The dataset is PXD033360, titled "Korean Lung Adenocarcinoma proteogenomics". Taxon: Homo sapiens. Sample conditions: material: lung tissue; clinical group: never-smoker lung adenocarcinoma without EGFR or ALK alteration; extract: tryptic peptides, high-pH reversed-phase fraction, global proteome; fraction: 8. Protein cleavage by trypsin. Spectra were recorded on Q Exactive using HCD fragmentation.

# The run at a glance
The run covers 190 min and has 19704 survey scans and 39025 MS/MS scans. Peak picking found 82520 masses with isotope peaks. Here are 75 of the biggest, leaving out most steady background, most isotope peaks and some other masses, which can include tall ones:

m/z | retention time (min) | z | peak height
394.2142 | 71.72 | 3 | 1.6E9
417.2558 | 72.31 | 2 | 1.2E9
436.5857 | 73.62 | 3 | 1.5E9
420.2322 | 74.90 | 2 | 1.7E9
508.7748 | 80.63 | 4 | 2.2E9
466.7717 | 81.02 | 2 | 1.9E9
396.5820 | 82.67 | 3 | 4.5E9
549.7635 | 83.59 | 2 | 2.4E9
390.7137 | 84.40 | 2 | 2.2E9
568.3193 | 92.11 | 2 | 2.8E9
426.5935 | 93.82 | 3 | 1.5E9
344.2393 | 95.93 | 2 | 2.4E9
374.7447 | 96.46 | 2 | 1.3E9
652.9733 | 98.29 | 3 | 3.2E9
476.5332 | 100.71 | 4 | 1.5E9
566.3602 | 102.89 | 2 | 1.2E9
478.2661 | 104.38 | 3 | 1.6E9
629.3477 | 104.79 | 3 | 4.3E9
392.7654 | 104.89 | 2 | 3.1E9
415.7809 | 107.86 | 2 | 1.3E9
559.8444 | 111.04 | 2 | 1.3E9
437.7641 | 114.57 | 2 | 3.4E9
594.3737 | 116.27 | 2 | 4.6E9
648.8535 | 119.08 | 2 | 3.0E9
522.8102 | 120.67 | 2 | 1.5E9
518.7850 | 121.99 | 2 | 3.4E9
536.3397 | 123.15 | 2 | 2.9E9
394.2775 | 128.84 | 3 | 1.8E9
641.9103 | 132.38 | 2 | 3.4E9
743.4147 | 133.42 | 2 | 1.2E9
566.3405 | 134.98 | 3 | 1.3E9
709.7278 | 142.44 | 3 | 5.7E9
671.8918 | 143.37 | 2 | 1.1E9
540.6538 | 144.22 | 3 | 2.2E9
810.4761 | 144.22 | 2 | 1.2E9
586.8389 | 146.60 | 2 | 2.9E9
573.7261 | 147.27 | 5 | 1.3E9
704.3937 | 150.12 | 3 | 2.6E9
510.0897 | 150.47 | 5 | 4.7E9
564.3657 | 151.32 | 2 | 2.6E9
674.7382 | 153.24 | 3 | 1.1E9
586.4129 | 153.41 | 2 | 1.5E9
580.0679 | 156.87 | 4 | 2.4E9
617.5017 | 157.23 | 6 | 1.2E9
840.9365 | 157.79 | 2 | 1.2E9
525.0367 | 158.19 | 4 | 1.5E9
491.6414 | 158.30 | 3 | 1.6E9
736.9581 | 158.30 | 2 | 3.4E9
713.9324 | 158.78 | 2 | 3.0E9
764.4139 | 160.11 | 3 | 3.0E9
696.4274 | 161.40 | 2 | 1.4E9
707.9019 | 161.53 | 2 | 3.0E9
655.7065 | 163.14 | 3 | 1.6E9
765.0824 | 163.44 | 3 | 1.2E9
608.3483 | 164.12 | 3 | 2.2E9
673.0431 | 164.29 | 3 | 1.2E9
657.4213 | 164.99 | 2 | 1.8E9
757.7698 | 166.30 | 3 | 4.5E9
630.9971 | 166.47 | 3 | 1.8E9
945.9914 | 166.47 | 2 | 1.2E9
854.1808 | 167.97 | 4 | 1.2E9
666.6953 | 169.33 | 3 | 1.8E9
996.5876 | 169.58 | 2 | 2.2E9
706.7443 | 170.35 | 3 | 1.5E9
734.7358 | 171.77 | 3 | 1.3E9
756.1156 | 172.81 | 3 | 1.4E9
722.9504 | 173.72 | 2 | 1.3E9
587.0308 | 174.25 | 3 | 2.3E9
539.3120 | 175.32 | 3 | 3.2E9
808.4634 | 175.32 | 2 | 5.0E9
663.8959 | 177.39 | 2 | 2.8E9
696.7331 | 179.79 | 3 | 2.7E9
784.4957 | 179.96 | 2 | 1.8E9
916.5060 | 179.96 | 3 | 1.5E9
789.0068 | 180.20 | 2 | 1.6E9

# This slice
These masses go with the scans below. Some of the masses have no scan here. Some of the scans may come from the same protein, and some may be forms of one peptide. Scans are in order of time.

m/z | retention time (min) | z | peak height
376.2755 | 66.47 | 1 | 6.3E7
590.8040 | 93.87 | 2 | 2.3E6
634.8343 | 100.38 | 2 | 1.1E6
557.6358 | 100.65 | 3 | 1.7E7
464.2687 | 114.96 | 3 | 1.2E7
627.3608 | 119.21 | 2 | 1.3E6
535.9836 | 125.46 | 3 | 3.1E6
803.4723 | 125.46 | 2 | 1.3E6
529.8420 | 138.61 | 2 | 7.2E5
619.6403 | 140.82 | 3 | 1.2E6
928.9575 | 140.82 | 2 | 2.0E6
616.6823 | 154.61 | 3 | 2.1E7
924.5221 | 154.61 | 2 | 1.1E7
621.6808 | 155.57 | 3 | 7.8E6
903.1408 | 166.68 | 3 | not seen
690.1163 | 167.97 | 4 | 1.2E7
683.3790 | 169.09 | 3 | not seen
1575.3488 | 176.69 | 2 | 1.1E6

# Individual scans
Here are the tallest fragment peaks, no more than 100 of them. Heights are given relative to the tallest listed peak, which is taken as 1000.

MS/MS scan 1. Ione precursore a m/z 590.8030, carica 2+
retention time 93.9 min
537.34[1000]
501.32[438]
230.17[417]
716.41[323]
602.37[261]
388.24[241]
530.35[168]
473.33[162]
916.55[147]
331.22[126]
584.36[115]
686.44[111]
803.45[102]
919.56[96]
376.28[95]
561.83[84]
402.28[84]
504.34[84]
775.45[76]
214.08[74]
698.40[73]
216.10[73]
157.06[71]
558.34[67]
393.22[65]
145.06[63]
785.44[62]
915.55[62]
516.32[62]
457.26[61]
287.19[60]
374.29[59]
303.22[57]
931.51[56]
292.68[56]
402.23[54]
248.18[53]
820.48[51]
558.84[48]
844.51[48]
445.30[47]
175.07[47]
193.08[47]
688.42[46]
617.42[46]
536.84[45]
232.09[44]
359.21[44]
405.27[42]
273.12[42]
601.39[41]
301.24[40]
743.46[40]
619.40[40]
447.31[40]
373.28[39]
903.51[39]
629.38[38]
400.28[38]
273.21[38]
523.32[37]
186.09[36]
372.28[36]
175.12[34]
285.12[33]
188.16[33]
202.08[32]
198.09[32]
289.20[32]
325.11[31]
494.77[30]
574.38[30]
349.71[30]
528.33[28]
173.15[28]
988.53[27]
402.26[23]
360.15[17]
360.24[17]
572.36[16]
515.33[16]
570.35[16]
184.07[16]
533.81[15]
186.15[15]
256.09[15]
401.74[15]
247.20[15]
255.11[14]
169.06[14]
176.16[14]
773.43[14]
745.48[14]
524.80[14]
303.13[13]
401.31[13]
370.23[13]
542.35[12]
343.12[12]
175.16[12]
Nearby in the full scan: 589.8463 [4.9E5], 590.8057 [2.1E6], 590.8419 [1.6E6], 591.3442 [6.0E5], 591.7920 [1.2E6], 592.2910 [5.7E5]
Peptide: (tmt)-TGLTNSQGSS
Match confidence: secure
Protein: Inner nuclear membrane protein Man1 (LEMD3, Q9Y2U8)
Peak identities:
- y2-H2O+, 175.07
- y2+, 193.08
- cleaved tag, 230.17
- y3-H2O+, 232.09
- int(SQG-H2O), 255.11
- int(SQG), 273.12
- int(TNS-H2O), 285.12
- int(TNS), 303.13
- a1+, 303.22
- b1+, 331.22
- y4-H2O+, 360.15
- a2+, 360.24
- b2-H2O+, 370.23
- b2+, 388.24
- a3+, 473.33
- b3+, 501.32
- a4+, 574.38
- b4-H2O+, 584.36
- b4+, 602.37
- a5+, 688.42
- b5-H2O+, 698.40
- b5+, 716.41
- a6+, 775.45
- b6-H2O+, 785.44
- b6+, 803.45
- a7+, 903.51
- b7+, 931.51
- b8+, 988.53

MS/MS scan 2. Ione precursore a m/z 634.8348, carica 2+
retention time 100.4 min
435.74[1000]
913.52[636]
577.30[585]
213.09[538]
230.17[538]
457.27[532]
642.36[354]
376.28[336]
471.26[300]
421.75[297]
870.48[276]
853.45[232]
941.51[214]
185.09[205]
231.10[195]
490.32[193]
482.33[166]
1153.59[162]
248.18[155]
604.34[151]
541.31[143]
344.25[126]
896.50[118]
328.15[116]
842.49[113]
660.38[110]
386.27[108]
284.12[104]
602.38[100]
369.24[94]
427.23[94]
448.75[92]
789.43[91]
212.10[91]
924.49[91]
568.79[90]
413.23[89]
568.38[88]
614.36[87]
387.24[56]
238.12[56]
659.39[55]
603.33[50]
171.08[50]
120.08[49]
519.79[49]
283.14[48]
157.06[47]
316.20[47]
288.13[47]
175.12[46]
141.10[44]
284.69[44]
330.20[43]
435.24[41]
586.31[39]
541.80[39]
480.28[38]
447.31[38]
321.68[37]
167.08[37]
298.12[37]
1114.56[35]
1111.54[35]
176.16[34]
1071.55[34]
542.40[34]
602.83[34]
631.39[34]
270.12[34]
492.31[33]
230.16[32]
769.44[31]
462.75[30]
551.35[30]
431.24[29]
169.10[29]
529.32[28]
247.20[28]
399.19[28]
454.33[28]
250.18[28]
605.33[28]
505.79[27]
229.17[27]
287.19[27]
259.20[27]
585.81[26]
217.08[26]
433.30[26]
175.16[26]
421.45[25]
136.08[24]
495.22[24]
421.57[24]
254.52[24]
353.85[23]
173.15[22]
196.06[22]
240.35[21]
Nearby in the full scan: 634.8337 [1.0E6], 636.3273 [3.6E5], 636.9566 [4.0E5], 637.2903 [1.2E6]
Peptide: (tmt)-RIC(cam)PNAPDP
Match confidence: secure
Protein: B-cell CLL/lymphoma 7 protein family member C (BCL7C, Q8WUZ0)
Peak identities:
- int(AP-CO), 141.10
- int(AP), 169.10
- int(PN), 212.10
- y2-H2O+, 213.09
- cleaved tag, 230.17
- y2+, 231.10
- int(PNA), 283.14
- int(APD), 284.12
- y3+, 328.15
- b1+, 386.27
- y4+, 399.19
- b5-NH3++, 427.23
- b5++, 435.74
- b6-NH3++, 462.75
- b6++, 471.26
- b2-NH3+, 482.33
- y5-H2O+, 495.22
- b7++, 519.79
- b8-NH3++, 568.79
- b8++, 577.30
- a3+, 631.39
- b3-NH3+, 642.36
- b3+, 659.39
- a5+, 842.49
- b5-NH3+, 853.45
- b5+, 870.48
- a6+, 913.52
- b6-NH3+, 924.49
- b6+, 941.51
- b8+, 1153.59

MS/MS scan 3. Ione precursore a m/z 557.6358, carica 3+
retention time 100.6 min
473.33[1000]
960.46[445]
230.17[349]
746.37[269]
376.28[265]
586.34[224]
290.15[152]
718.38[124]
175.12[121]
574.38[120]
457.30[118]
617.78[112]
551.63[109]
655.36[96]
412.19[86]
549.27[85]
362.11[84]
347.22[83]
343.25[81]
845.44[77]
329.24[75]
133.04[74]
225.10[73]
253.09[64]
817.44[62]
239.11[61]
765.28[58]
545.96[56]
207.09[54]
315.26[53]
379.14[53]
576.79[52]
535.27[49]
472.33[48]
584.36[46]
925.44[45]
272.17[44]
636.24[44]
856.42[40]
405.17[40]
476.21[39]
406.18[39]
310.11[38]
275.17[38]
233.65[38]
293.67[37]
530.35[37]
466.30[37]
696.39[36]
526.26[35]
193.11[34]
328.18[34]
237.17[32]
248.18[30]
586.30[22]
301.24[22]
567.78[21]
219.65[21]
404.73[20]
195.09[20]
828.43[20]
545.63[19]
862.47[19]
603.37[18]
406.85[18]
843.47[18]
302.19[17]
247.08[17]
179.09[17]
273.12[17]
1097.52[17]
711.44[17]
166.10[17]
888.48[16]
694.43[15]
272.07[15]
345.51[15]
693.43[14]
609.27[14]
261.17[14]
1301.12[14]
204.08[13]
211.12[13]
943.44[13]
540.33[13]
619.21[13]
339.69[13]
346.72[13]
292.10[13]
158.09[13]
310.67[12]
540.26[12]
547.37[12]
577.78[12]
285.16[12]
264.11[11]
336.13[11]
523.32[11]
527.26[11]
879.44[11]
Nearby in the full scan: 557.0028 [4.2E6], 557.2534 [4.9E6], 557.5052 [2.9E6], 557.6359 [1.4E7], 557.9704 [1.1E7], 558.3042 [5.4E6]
Peptide: (tmt)-LNEC(cam)VDHTPK(tmt)
Match confidence: secure
Protein: Glutathione S-transferase omega-1 (GSTO1, P78417)
Peak identities:
- Imm-C(cam), 133.04
- int(HT-CO), 211.12
- int(DH-CO), 225.10
- cleaved tag, 230.17
- y2++, 237.17
- int(HT), 239.11
- int(DH), 253.09
- a1+, 315.26
- b1+, 343.25
- y4-H2O++, 347.22
- y1+, 376.28
- y5-H2O++, 404.73
- b2+, 457.30
- y2+, 473.33
- b7-H2O++, 540.26
- b7++, 549.27
- precursor-H2O+++, 551.63
- y3+, 574.38
- b3+, 586.34
- y4-H2O+, 693.43
- y4+, 711.44
- a4+, 718.38
- b4+, 746.37
- a5+, 817.44
- b5+, 845.44
- b6-NH3+, 943.44
- b6+, 960.46
- b7+, 1097.52

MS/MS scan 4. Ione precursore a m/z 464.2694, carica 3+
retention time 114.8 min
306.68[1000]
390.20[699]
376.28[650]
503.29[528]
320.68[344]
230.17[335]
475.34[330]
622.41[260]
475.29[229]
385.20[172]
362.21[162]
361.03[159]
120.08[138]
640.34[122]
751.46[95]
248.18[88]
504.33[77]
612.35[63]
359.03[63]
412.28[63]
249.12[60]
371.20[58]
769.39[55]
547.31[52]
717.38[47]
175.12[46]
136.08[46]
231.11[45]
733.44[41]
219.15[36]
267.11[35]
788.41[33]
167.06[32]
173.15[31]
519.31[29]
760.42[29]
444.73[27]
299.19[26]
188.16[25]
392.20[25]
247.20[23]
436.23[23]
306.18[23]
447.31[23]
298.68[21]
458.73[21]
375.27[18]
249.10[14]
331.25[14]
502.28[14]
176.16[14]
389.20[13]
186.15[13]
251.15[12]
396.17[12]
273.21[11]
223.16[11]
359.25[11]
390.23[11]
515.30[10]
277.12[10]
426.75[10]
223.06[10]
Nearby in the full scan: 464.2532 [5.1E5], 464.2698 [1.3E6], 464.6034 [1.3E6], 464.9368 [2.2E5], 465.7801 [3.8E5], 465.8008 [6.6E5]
Peptide: (tmt)-C(cam)LHEFVK(tmt)
Match confidence: secure
Protein: Endophilin-B2 (SH3GLB2, Q9NR46)
Peak identities:
- Imm-F, 120.08
- int(LH-CO), 223.16
- cleaved tag, 230.17
- int(HE-H2O), 249.10
- int(EF-CO), 249.12
- int(LH), 251.15
- int(HE), 267.11
- int(EF), 277.12
- b3++, 320.68
- y1-NH3+, 359.25
- a1+, 362.21
- y1+, 376.28
- b4++, 385.20
- b1+, 390.20
- b5++, 458.73
- a2+, 475.29
- y2+, 475.34
- b2+, 503.29
- a3+, 612.35
- y3+, 622.41
- b3+, 640.34
- y4-H2O+, 733.44
- y4+, 751.46
- b4+, 769.39

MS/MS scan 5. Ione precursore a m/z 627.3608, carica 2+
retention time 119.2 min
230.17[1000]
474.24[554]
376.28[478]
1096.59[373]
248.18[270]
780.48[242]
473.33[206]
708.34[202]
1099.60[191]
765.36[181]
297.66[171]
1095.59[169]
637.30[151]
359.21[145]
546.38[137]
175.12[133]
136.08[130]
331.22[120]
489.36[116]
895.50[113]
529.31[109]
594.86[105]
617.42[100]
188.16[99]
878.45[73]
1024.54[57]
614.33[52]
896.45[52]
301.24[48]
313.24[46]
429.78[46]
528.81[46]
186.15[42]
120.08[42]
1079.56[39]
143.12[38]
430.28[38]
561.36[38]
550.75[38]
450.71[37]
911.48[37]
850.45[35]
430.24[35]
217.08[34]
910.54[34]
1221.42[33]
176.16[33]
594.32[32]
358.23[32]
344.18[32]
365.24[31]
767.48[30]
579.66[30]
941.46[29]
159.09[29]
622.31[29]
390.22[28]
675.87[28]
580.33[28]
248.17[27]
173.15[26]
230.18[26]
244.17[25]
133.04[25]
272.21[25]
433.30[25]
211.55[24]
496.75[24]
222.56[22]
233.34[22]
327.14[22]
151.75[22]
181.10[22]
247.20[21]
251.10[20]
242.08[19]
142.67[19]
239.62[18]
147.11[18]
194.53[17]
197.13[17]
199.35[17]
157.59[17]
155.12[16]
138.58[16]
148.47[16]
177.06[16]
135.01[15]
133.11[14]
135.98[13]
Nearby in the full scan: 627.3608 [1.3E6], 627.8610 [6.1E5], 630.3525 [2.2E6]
Peptide: (tmt)-EDYAGLK(tmt)
Match confidence: secure
Protein: Glutathione S-transferase omega-1 (GSTO1, P78417)
Peak identities:
- Imm-Y, 136.08
- cleaved tag, 230.17
- a1+, 331.22
- b1+, 359.21
- y1+, 376.28
- b2+, 474.24
- y2+, 489.36
- y3+, 546.38
- y4+, 617.42
- b3+, 637.30
- b4+, 708.34
- b5+, 765.36
- y5+, 780.48
- a6+, 850.45
- b6+, 878.45
- y6+, 895.50

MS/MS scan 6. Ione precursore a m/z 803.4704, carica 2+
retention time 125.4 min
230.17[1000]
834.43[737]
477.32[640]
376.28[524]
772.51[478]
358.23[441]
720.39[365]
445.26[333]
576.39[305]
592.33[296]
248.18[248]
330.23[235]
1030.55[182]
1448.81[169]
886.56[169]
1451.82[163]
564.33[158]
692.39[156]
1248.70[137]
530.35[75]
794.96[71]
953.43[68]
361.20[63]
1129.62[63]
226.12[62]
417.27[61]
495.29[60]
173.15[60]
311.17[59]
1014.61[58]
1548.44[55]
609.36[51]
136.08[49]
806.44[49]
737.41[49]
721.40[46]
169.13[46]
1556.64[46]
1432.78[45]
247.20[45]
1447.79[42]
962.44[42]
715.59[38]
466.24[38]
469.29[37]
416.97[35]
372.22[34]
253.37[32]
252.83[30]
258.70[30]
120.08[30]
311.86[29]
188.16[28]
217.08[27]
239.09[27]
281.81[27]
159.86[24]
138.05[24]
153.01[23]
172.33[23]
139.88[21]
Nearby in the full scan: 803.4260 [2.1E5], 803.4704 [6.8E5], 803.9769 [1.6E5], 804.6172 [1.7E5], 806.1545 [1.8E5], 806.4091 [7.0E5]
Peptide: (tmt)-QSFQNPVVTK(tmt)
Match confidence: secure
Protein: E3 ubiquitin-protein ligase RNF113A (RNF113A, O15541)
Peak identities:
- Imm-F, 120.08
- cleaved tag, 230.17
- int(NPV), 311.17
- a1+, 330.23
- b1+, 358.23
- y1+, 376.28
- a2+, 417.27
- b2+, 445.26
- y2+, 477.32
- a3+, 564.33
- y3+, 576.39
- b3+, 592.33
- a4+, 692.39
- b4+, 720.39
- y5+, 772.51
- precursor-NH3++, 794.96
- a5+, 806.44
- b5+, 834.43
- y6+, 886.56
- y7+, 1014.61
- b7+, 1030.55
- b8+, 1129.62
- y9+, 1248.70

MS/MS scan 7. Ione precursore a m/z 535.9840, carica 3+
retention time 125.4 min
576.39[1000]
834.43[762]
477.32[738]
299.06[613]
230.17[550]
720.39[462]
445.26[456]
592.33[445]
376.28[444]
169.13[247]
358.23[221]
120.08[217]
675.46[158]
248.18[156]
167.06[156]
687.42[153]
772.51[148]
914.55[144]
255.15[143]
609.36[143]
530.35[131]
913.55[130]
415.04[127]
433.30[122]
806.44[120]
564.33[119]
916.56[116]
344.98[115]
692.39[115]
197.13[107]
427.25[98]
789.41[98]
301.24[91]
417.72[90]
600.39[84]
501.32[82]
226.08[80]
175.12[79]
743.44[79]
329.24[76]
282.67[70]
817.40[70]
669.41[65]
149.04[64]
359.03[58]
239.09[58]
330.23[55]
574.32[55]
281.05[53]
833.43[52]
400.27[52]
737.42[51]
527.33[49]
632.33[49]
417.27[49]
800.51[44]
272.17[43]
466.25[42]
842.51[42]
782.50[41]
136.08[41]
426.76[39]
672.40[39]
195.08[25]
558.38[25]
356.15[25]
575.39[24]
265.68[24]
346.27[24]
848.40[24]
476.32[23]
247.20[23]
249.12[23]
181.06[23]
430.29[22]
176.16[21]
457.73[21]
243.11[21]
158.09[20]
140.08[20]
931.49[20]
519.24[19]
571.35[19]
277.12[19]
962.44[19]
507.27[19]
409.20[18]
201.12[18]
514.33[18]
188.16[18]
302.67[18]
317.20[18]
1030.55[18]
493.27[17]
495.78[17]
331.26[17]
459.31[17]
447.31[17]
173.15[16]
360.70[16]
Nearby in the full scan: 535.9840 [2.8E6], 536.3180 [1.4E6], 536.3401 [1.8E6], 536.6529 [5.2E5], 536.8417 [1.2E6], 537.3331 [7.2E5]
The same neutral mass as scan 6, at another charge and at about the same time. Shared peaks include that scan's b3+, b4+, b5+, b7+, y1+, y2+, y3+ and y5+.
Peptide: (tmt)-QSFQNPVVTK(tmt)
Match confidence: secure
Protein: E3 ubiquitin-protein ligase RNF113A (RNF113A, O15541)
Peak identities:
- Imm-F, 120.08
- int(PV-CO), 169.13
- int(PV), 197.13
- int(VT), 201.12
- cleaved tag, 230.17
- int(QN), 243.11
- a1+, 330.23
- b1+, 358.23
- y1+, 376.28
- a2+, 417.27
- b2-H2O+, 427.25
- b2+, 445.26
- y2-H2O+, 459.31
- y2+, 477.32
- y3-H2O+, 558.38
- a3+, 564.33
- b3-H2O+, 574.32
- y3+, 576.39
- b3+, 592.33
- y4+, 675.46
- a4+, 692.39
- b4+, 720.39
- y5+, 772.51
- a5+, 806.44
- b5-NH3+, 817.40
- b5+, 834.43
- b6+, 931.49
- b7+, 1030.55
Likely also present: (tmt)-VATVSLPR (2+, m/z 536.34): y1+ 175.12, y2+ 272.17, b2+ 400.27, b3+ 501.32, y5+ 571.35, b4+ 600.39, y6+ 672.40, b5+ 687.42, y7+ 743.44, b6+ 800.51

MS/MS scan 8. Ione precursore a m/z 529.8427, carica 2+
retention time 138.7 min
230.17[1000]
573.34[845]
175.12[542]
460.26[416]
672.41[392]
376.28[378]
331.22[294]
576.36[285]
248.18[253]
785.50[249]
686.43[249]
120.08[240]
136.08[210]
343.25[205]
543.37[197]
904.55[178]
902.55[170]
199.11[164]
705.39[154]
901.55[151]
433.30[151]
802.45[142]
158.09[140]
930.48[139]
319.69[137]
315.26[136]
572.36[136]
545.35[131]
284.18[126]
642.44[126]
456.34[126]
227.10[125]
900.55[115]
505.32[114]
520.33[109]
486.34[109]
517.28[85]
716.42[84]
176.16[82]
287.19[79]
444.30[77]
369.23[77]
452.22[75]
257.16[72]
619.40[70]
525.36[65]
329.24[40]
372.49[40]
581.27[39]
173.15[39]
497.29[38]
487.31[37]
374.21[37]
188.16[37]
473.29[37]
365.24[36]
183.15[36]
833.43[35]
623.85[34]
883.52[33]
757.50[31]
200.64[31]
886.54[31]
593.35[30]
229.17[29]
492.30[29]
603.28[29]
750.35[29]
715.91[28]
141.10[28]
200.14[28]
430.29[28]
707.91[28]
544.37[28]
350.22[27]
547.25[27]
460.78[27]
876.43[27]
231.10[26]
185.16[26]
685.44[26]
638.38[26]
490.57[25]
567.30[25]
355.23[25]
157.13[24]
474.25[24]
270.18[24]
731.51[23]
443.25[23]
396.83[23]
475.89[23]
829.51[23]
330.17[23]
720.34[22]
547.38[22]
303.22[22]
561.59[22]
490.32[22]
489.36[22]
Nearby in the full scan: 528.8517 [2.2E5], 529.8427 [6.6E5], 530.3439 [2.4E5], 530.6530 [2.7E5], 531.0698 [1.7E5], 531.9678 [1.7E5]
Peptide: (tmt)-ITEVLVR
Match confidence: favoured
Protein: GTP-binding protein 2 (GTPBP2, Q9BX10), if the peptide is right
Peak identities:
- y1-NH3+, 158.09
- y1+, 175.12
- cleaved tag, 230.17
- y2-NH3+, 257.16
- a1+, 315.26
- int(TEV), 330.17
- b1+, 343.25
- int(TEVL), 443.25
- b2+, 444.30
- y4+, 486.34
- a3+, 545.35
- b3+, 573.34
- b4+, 672.41
- y6+, 716.42
- a5+, 757.50
- b5+, 785.50
Likely also present: (tmt)-TEIIVPEAEK(tmt) (3+, m/z 529.65): y1+ 376.28, b2+ 460.26, y2+ 505.32, y3+ 576.36, b4+ 686.43, y4+ 705.39, y5+ 802.45

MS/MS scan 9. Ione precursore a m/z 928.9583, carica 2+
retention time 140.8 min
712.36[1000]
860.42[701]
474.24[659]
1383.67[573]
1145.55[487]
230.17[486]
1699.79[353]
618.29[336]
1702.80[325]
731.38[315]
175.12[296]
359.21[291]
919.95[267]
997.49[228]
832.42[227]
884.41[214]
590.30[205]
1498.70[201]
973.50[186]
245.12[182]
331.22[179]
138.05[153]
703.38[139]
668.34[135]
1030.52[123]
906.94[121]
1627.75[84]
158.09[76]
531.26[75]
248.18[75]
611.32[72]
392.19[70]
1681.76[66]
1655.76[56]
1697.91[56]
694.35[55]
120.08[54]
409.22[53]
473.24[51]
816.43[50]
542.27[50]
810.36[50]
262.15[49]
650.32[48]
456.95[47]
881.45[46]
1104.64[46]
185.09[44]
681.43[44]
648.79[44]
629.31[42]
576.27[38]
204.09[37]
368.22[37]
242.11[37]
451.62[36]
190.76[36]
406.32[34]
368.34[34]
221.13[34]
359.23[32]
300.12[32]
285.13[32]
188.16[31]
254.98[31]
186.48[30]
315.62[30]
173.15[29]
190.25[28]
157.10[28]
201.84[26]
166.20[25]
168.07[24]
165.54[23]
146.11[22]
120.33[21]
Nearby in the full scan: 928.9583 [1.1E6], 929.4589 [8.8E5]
Peptide: (tmt)-EDGSLEIGDTTTFSR
Match confidence: secure
Protein: Ubiquitin-like modifier-activating enzyme 7 (UBA7, P41226)
Peak identities:
- Imm-F, 120.08
- y1-NH3+, 158.09
- y1+, 175.12
- cleaved tag, 230.17
- y2-NH3+, 245.12
- y2+, 262.15
- a1+, 331.22
- b1+, 359.21
- y3-NH3+, 392.19
- y3+, 409.22
- b2+, 474.24
- b3+, 531.26
- a4+, 590.30
- y5+, 611.32
- b4+, 618.29
- y6-H2O+, 694.35
- a5+, 703.38
- y6+, 712.36
- b5+, 731.38
- y7-NH3+, 810.36
- a6+, 832.42
- b6+, 860.42
- y8+, 884.41
- precursor-H2O++, 919.95
- b7+, 973.50
- y9+, 997.49
- b8+, 1030.52
- b9+, 1145.55
- y13+, 1383.67
- y14+, 1498.70

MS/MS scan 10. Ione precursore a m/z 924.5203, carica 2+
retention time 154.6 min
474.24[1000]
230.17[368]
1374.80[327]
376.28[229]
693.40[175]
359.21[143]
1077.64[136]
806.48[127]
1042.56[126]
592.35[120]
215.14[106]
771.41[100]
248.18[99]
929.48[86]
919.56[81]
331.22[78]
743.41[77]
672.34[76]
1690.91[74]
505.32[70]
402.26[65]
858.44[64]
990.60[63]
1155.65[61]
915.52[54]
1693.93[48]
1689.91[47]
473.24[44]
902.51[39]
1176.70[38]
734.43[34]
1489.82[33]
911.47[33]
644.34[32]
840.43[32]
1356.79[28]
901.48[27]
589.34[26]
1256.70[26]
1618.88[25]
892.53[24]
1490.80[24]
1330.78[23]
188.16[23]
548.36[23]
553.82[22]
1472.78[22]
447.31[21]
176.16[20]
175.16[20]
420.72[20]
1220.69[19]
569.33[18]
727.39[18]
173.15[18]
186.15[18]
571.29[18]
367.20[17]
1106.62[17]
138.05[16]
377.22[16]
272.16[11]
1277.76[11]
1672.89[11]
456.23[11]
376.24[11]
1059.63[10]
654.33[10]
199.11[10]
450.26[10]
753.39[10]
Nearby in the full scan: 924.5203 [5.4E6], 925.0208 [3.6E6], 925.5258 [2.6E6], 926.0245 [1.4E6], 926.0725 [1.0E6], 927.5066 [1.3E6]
Peptide: (tmt)-EDPTVSALLTSEK(tmt)
Match confidence: secure
Protein: Glutathione S-transferase omega-1 (GSTO1, P78417)
Peak identities:
- int(PT), 199.11
- int(LT), 215.14
- cleaved tag, 230.17
- int(SAL), 272.16
- a1+, 331.22
- b1+, 359.21
- y1+, 376.28
- b2+, 474.24
- y2+, 505.32
- int(PTVSAL), 569.33
- b3+, 571.29
- y3+, 592.35
- a4+, 644.34
- b4-H2O+, 654.33
- b4+, 672.34
- y4+, 693.40
- a5+, 743.41
- b5-H2O+, 753.39
- b5+, 771.41
- y5+, 806.48
- b6-H2O+, 840.43
- b6+, 858.44
- a7+, 901.48
- b7-H2O+, 911.47
- precursor-H2O++, 915.52
- y6+, 919.56
- b7+, 929.48
- y7+, 990.60
- b8+, 1042.56
- y8-H2O+, 1059.63
- y8+, 1077.64
- b9+, 1155.65
- y9+, 1176.70
- b10+, 1256.70
- y10+, 1277.76
- y11-H2O+, 1356.79
- y11+, 1374.80
- b12+, 1472.78
- y12+, 1489.82

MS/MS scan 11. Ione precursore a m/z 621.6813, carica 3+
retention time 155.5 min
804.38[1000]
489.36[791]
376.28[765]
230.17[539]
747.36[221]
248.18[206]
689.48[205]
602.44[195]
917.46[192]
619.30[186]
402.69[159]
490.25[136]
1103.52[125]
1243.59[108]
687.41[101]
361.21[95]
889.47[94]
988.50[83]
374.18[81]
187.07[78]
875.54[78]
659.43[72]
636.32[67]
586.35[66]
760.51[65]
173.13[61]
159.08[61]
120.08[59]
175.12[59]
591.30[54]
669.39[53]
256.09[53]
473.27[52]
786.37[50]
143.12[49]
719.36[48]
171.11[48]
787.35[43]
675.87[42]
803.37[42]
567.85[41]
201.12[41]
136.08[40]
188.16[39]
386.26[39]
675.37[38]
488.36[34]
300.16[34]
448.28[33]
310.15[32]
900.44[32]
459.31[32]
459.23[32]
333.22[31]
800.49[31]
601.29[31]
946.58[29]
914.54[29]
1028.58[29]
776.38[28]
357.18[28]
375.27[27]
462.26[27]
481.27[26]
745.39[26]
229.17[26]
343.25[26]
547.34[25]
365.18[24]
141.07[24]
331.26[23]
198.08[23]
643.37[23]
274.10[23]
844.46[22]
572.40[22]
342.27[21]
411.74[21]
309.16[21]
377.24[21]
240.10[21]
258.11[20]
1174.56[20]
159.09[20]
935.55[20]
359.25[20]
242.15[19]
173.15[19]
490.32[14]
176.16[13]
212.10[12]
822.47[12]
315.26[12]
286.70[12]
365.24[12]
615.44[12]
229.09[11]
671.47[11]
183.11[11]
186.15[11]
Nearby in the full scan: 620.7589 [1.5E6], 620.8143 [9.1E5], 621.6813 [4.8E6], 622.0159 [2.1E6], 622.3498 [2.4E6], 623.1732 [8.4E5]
Peptide: (tmt)-MEEQGLADASLLK(tmt)
Match confidence: secure
Protein: Ataxin-10 (ATXN10, Q9UBB4)
Peak identities:
- int(AS-H2O), 141.07
- int(GL-CO), 143.12
- int(AS), 159.08
- int(GL), 171.11
- int(SL-CO), 173.13
- int(SL-H2O), 183.11
- int(AD), 187.07
- int(SL), 201.12
- cleaved tag, 230.17
- int(EQ-H2O), 240.10
- int(GLA), 242.15
- int(DAS-H2O), 256.09
- int(EQ), 258.11
- int(DAS), 274.10
- int(LAD), 300.16
- a1+, 333.22
- int(GLAD), 357.18
- y1-NH3+, 359.25
- b1+, 361.21
- y1+, 376.28
- a2+, 462.26
- y2+, 489.36
- b2+, 490.25
- a3+, 591.30
- b3-H2O+, 601.29
- y3+, 602.44
- b3+, 619.30
- y4-H2O+, 671.47
- y4+, 689.48
- a4+, 719.36
- b4+, 747.36
- y5+, 760.51
- a5+, 776.38
- b5-H2O+, 786.37
- b5-NH3+, 787.35
- b5+, 804.38
- y6+, 875.54
- a6+, 889.47
- b6-NH3+, 900.44
- b6+, 917.46
- y7+, 946.58
- b7+, 988.50
- b8+, 1103.52
- b9+, 1174.56
- b10-H2O+, 1243.59

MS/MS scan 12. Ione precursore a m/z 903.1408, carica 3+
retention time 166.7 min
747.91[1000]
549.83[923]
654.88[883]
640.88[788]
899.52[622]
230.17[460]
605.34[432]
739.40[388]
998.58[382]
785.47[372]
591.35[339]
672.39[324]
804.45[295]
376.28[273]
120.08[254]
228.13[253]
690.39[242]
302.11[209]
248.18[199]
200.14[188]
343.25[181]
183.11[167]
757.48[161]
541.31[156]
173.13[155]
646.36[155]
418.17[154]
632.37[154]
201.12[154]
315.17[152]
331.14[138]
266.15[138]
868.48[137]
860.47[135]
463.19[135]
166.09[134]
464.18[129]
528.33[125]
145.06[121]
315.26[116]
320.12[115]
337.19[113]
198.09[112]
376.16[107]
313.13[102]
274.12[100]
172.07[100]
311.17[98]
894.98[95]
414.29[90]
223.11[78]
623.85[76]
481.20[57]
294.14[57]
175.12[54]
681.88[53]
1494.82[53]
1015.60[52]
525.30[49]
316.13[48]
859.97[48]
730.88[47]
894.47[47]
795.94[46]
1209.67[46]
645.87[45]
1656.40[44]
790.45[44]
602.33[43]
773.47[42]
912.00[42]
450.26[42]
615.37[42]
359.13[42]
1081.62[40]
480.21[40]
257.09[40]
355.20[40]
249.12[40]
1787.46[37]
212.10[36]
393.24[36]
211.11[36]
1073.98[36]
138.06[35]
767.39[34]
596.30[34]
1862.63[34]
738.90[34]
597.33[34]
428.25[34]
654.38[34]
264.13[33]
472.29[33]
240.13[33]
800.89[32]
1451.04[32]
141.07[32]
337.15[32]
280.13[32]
Peptide: (tmt)-LANSGINVM(ox)QVADLQSINISGNGF
Match confidence: probable
Protein: Transcription factor Sp1 (SP1, P08047)
Peak identities:
- Imm-F, 120.08
- y1+, 166.09
- y2+, 223.11
- cleaved tag, 230.17
- int(SIN), 315.17
- a1+, 315.26
- int(SGNG), 316.13
- y3-NH3+, 320.12
- y3+, 337.15
- b1+, 343.25
- y4-H2O+, 376.16
- b2+, 414.29
- int(SINI), 428.25
- y5-H2O+, 463.19
- y5-NH3+, 464.18
- y5+, 481.20
- b3+, 528.33
- b4+, 615.37
- b5-H2O+, 654.38
- b5+, 672.39
- a6+, 757.48
- b6+, 785.47
- b7+, 899.52
- b8+, 998.58
- b9-CH4SO+, 1081.62
- b10-CH4SO+, 1209.67
- b13-CH4SO+, 1494.82

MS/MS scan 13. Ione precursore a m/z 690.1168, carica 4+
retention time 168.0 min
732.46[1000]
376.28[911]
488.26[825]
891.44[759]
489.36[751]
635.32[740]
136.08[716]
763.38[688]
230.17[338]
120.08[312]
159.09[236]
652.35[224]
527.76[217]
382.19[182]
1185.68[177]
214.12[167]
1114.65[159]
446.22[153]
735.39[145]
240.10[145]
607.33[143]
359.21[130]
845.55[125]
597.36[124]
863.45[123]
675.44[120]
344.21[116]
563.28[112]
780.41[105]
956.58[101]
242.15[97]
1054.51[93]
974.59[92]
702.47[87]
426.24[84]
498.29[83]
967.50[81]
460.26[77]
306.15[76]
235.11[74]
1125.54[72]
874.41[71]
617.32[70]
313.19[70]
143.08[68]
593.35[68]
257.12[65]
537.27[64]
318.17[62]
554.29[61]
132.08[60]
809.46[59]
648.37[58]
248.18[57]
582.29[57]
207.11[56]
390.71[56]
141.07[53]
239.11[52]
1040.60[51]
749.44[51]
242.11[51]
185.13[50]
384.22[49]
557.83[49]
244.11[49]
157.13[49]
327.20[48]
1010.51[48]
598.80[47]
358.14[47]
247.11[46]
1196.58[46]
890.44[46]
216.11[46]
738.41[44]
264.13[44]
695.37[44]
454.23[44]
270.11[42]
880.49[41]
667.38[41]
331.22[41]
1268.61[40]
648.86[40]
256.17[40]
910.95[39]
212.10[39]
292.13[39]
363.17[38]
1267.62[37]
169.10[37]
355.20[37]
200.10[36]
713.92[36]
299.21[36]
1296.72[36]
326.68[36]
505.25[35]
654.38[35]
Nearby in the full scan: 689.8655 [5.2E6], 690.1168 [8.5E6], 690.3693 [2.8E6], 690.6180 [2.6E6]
Peptide: (tmt)-EEFQQYAAALQAGM(ox)EIGWLK(tmt)
Match confidence: probable
Protein: Quinone oxidoreductase (CRYZ, Q08257)
Peak identities:
- Imm-F, 120.08
- Imm-Y, 136.08
- int(AA), 143.08
- int(AL-CO), 157.13
- Imm-W, 159.09
- int(AL), 185.13
- int(QA), 200.10
- int(YA-CO), 207.11
- int(AAA), 214.12
- int(GW-CO), 216.11
- cleaved tag, 230.17
- int(YA), 235.11
- int(LQ), 242.15
- int(GW), 244.11
- int(AAL), 256.17
- int(QQ), 257.12
- int(QY-CO), 264.13
- int(QY), 292.13
- int(YAA), 306.15
- int(ALQ), 313.19
- int(AAAL), 327.20
- a1+, 331.22
- b1+, 359.21
- int(QYA), 363.17
- y1+, 376.28
- int(AALQ), 384.22
- a2+, 460.26
- b2+, 488.26
- y2+, 489.36
- a3+, 607.33
- b3-H2O+, 617.32
- b3+, 635.32
- y3+, 675.44
- y4+, 732.46
- a4+, 735.39
- b4+, 763.38
- y5+, 845.55
- a5+, 863.45
- b5-NH3+, 874.41
- b5+, 891.44
- y6-H2O+, 956.58
- y6+, 974.59
- b6+, 1054.51
- y8-CH4SO+, 1114.65
- b7+, 1125.54
- y9-CH4SO+, 1185.68
- b8+, 1196.58
- b9+, 1267.62
- b9+ iso1, 1268.61

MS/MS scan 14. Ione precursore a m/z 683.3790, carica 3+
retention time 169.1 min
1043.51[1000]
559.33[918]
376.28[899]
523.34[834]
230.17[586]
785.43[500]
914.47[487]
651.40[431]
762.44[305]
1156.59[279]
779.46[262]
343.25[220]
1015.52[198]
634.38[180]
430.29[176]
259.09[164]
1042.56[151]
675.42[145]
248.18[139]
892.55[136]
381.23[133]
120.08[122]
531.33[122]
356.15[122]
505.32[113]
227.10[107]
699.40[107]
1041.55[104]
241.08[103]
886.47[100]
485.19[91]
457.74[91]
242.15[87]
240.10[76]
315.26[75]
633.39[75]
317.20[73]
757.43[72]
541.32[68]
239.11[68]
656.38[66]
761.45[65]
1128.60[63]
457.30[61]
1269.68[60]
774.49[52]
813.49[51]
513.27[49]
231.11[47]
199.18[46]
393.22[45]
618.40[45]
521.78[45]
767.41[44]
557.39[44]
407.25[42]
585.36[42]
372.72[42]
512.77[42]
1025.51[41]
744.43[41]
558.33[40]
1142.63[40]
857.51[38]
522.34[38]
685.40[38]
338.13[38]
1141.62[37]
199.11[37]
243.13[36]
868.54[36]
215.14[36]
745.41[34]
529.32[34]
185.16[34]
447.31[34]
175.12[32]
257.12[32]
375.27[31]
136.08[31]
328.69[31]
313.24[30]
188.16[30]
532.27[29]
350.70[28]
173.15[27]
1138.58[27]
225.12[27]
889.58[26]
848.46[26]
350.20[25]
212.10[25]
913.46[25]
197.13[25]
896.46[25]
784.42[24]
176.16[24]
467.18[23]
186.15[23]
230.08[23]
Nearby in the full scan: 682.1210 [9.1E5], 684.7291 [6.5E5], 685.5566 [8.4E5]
Peptide: (tmt)-LSEPEEELLQQFK(tmt)
Match confidence: secure
Protein: Inner nuclear membrane protein Man1 (LEMD3, Q9Y2U8)
Peak identities:
- Imm-F, 120.08
- int(EP-CO), 199.11
- int(EL-CO), 215.14
- int(EL-H2O), 225.12
- int(EP), 227.10
- cleaved tag, 230.17
- int(EE-H2O), 241.08
- int(LQ), 242.15
- int(EL), 243.13
- int(QQ), 257.12
- int(EE), 259.09
- a1+, 315.26
- int(EPE-H2O), 338.13
- b1+, 343.25
- int(EPE), 356.15
- y1+, 376.28
- b2+, 430.29
- int(EPEE), 485.19
- y2+, 523.34
- a3+, 531.33
- b3-H2O+, 541.32
- b3+, 559.33
- y3-H2O+, 633.39
- y3-NH3+, 634.38
- y3+, 651.40
- b4+, 656.38
- y10++, 745.41
- a5+, 757.43
- y4-H2O+, 761.45
- y4-NH3+, 762.44
- b5-H2O+, 767.41
- y4+, 779.46
- b5+, 785.43
- a6+, 886.47
- y5+, 892.55
- b6-H2O+, 896.46
- b6+, 914.47
- a7+, 1015.52
- b7-H2O+, 1025.51
- b7+, 1043.51
- a8+, 1128.60
- b8-H2O+, 1138.58
- b8+, 1156.59
- b9+, 1269.68

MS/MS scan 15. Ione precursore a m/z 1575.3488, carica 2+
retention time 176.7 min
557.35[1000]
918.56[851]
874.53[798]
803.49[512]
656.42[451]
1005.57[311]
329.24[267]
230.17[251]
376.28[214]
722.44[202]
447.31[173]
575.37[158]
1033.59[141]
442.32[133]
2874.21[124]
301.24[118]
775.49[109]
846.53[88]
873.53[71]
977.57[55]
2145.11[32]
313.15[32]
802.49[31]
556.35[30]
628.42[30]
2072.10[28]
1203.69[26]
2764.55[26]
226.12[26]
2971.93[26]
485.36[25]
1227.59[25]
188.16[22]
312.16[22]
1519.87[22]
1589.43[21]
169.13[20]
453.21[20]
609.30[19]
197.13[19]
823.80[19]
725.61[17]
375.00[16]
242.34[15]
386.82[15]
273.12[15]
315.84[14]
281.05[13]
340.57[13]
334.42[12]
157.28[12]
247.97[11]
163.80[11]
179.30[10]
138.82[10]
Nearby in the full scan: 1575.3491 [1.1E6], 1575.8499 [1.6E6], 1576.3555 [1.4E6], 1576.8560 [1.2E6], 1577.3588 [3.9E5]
Peptide: (tmt)-VIDVFAMPQSGTGVSVEAVDPVFQAK(tmt)
Match confidence: secure
Protein: 26S proteasome non-ATPase regulatory subunit 14 (PSMD14, O00487)
Peak identities:
- int(PV-CO), 169.13
- int(PV), 197.13
- int(PQ), 226.12
- cleaved tag, 230.17
- int(QSG), 273.12
- a1+, 301.24
- int(VDP), 312.16
- int(PQS), 313.15
- b1+, 329.24
- y1+, 376.28
- b2+, 442.32
- y2+, 447.31
- b3+, 557.35
- y3+, 575.37
- a4+, 628.42
- b4+, 656.42
- y4+, 722.44
- a5+, 775.49
- b5+, 803.49
- a6+, 846.53
- b6+, 874.53
- y6+, 918.56
- a7+, 977.57
- b7+, 1005.57
- y7+, 1033.59
- y9+, 1203.69

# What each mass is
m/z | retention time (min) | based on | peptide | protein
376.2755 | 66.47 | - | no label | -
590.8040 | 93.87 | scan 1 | (tmt)-TGLTNSQGSS | LEMD3
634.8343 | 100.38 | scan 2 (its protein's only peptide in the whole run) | (tmt)-RIC(cam)PNAPDP | BCL7C (rests on one peptide)
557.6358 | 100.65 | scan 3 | (tmt)-LNEC(cam)VDHTPK(tmt) | GSTO1
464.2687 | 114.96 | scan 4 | (tmt)-C(cam)LHEFVK(tmt) | SH3GLB2
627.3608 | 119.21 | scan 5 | (tmt)-EDYAGLK(tmt) | GSTO1
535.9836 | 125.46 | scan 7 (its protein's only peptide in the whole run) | (tmt)-QSFQNPVVTK(tmt) | RNF113A (rests on one peptide)
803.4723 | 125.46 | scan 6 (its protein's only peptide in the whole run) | (tmt)-QSFQNPVVTK(tmt) | RNF113A (rests on one peptide)
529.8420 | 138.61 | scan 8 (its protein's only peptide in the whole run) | (tmt)-ITEVLVR (uncertain) | GTPBP2, if the peptide is right (rests on one peptide)
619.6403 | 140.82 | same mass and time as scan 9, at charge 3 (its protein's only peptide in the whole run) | (tmt)-EDGSLEIGDTTTFSR | UBA7 (rests on one peptide)
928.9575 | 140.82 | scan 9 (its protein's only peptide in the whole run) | (tmt)-EDGSLEIGDTTTFSR | UBA7 (rests on one peptide)
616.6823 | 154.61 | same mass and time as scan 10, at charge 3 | (tmt)-EDPTVSALLTSEK(tmt) | GSTO1
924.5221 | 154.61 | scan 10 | (tmt)-EDPTVSALLTSEK(tmt) | GSTO1
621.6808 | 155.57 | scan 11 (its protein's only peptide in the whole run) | (tmt)-MEEQGLADASLLK(tmt) | ATXN10 (rests on one peptide)
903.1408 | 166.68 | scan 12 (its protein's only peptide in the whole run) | (tmt)-LANSGINVM(ox)QVADLQSINISGNGF | SP1 (rests on one peptide)
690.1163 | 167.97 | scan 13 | (tmt)-EEFQQYAAALQAGM(ox)EIGWLK(tmt) | CRYZ
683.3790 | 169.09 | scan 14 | (tmt)-LSEPEEELLQQFK(tmt) | LEMD3
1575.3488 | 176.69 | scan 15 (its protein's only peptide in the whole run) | (tmt)-VIDVFAMPQSGTGVSVEAVDPVFQAK(tmt) | PSMD14 (rests on one peptide)

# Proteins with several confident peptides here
- Scans 1 and 14: 2 peptides of Inner nuclear membrane protein Man1 (LEMD3, Q9Y2U8). These scans cover residues 446-458 and 902-911 of its 911 residues.
- Scans 3, 5 and 10: 3 peptides of Glutathione S-transferase omega-1 (GSTO1, P78417). These scans cover residues 137-143, 189-198 and 208-220 of its 241 residues.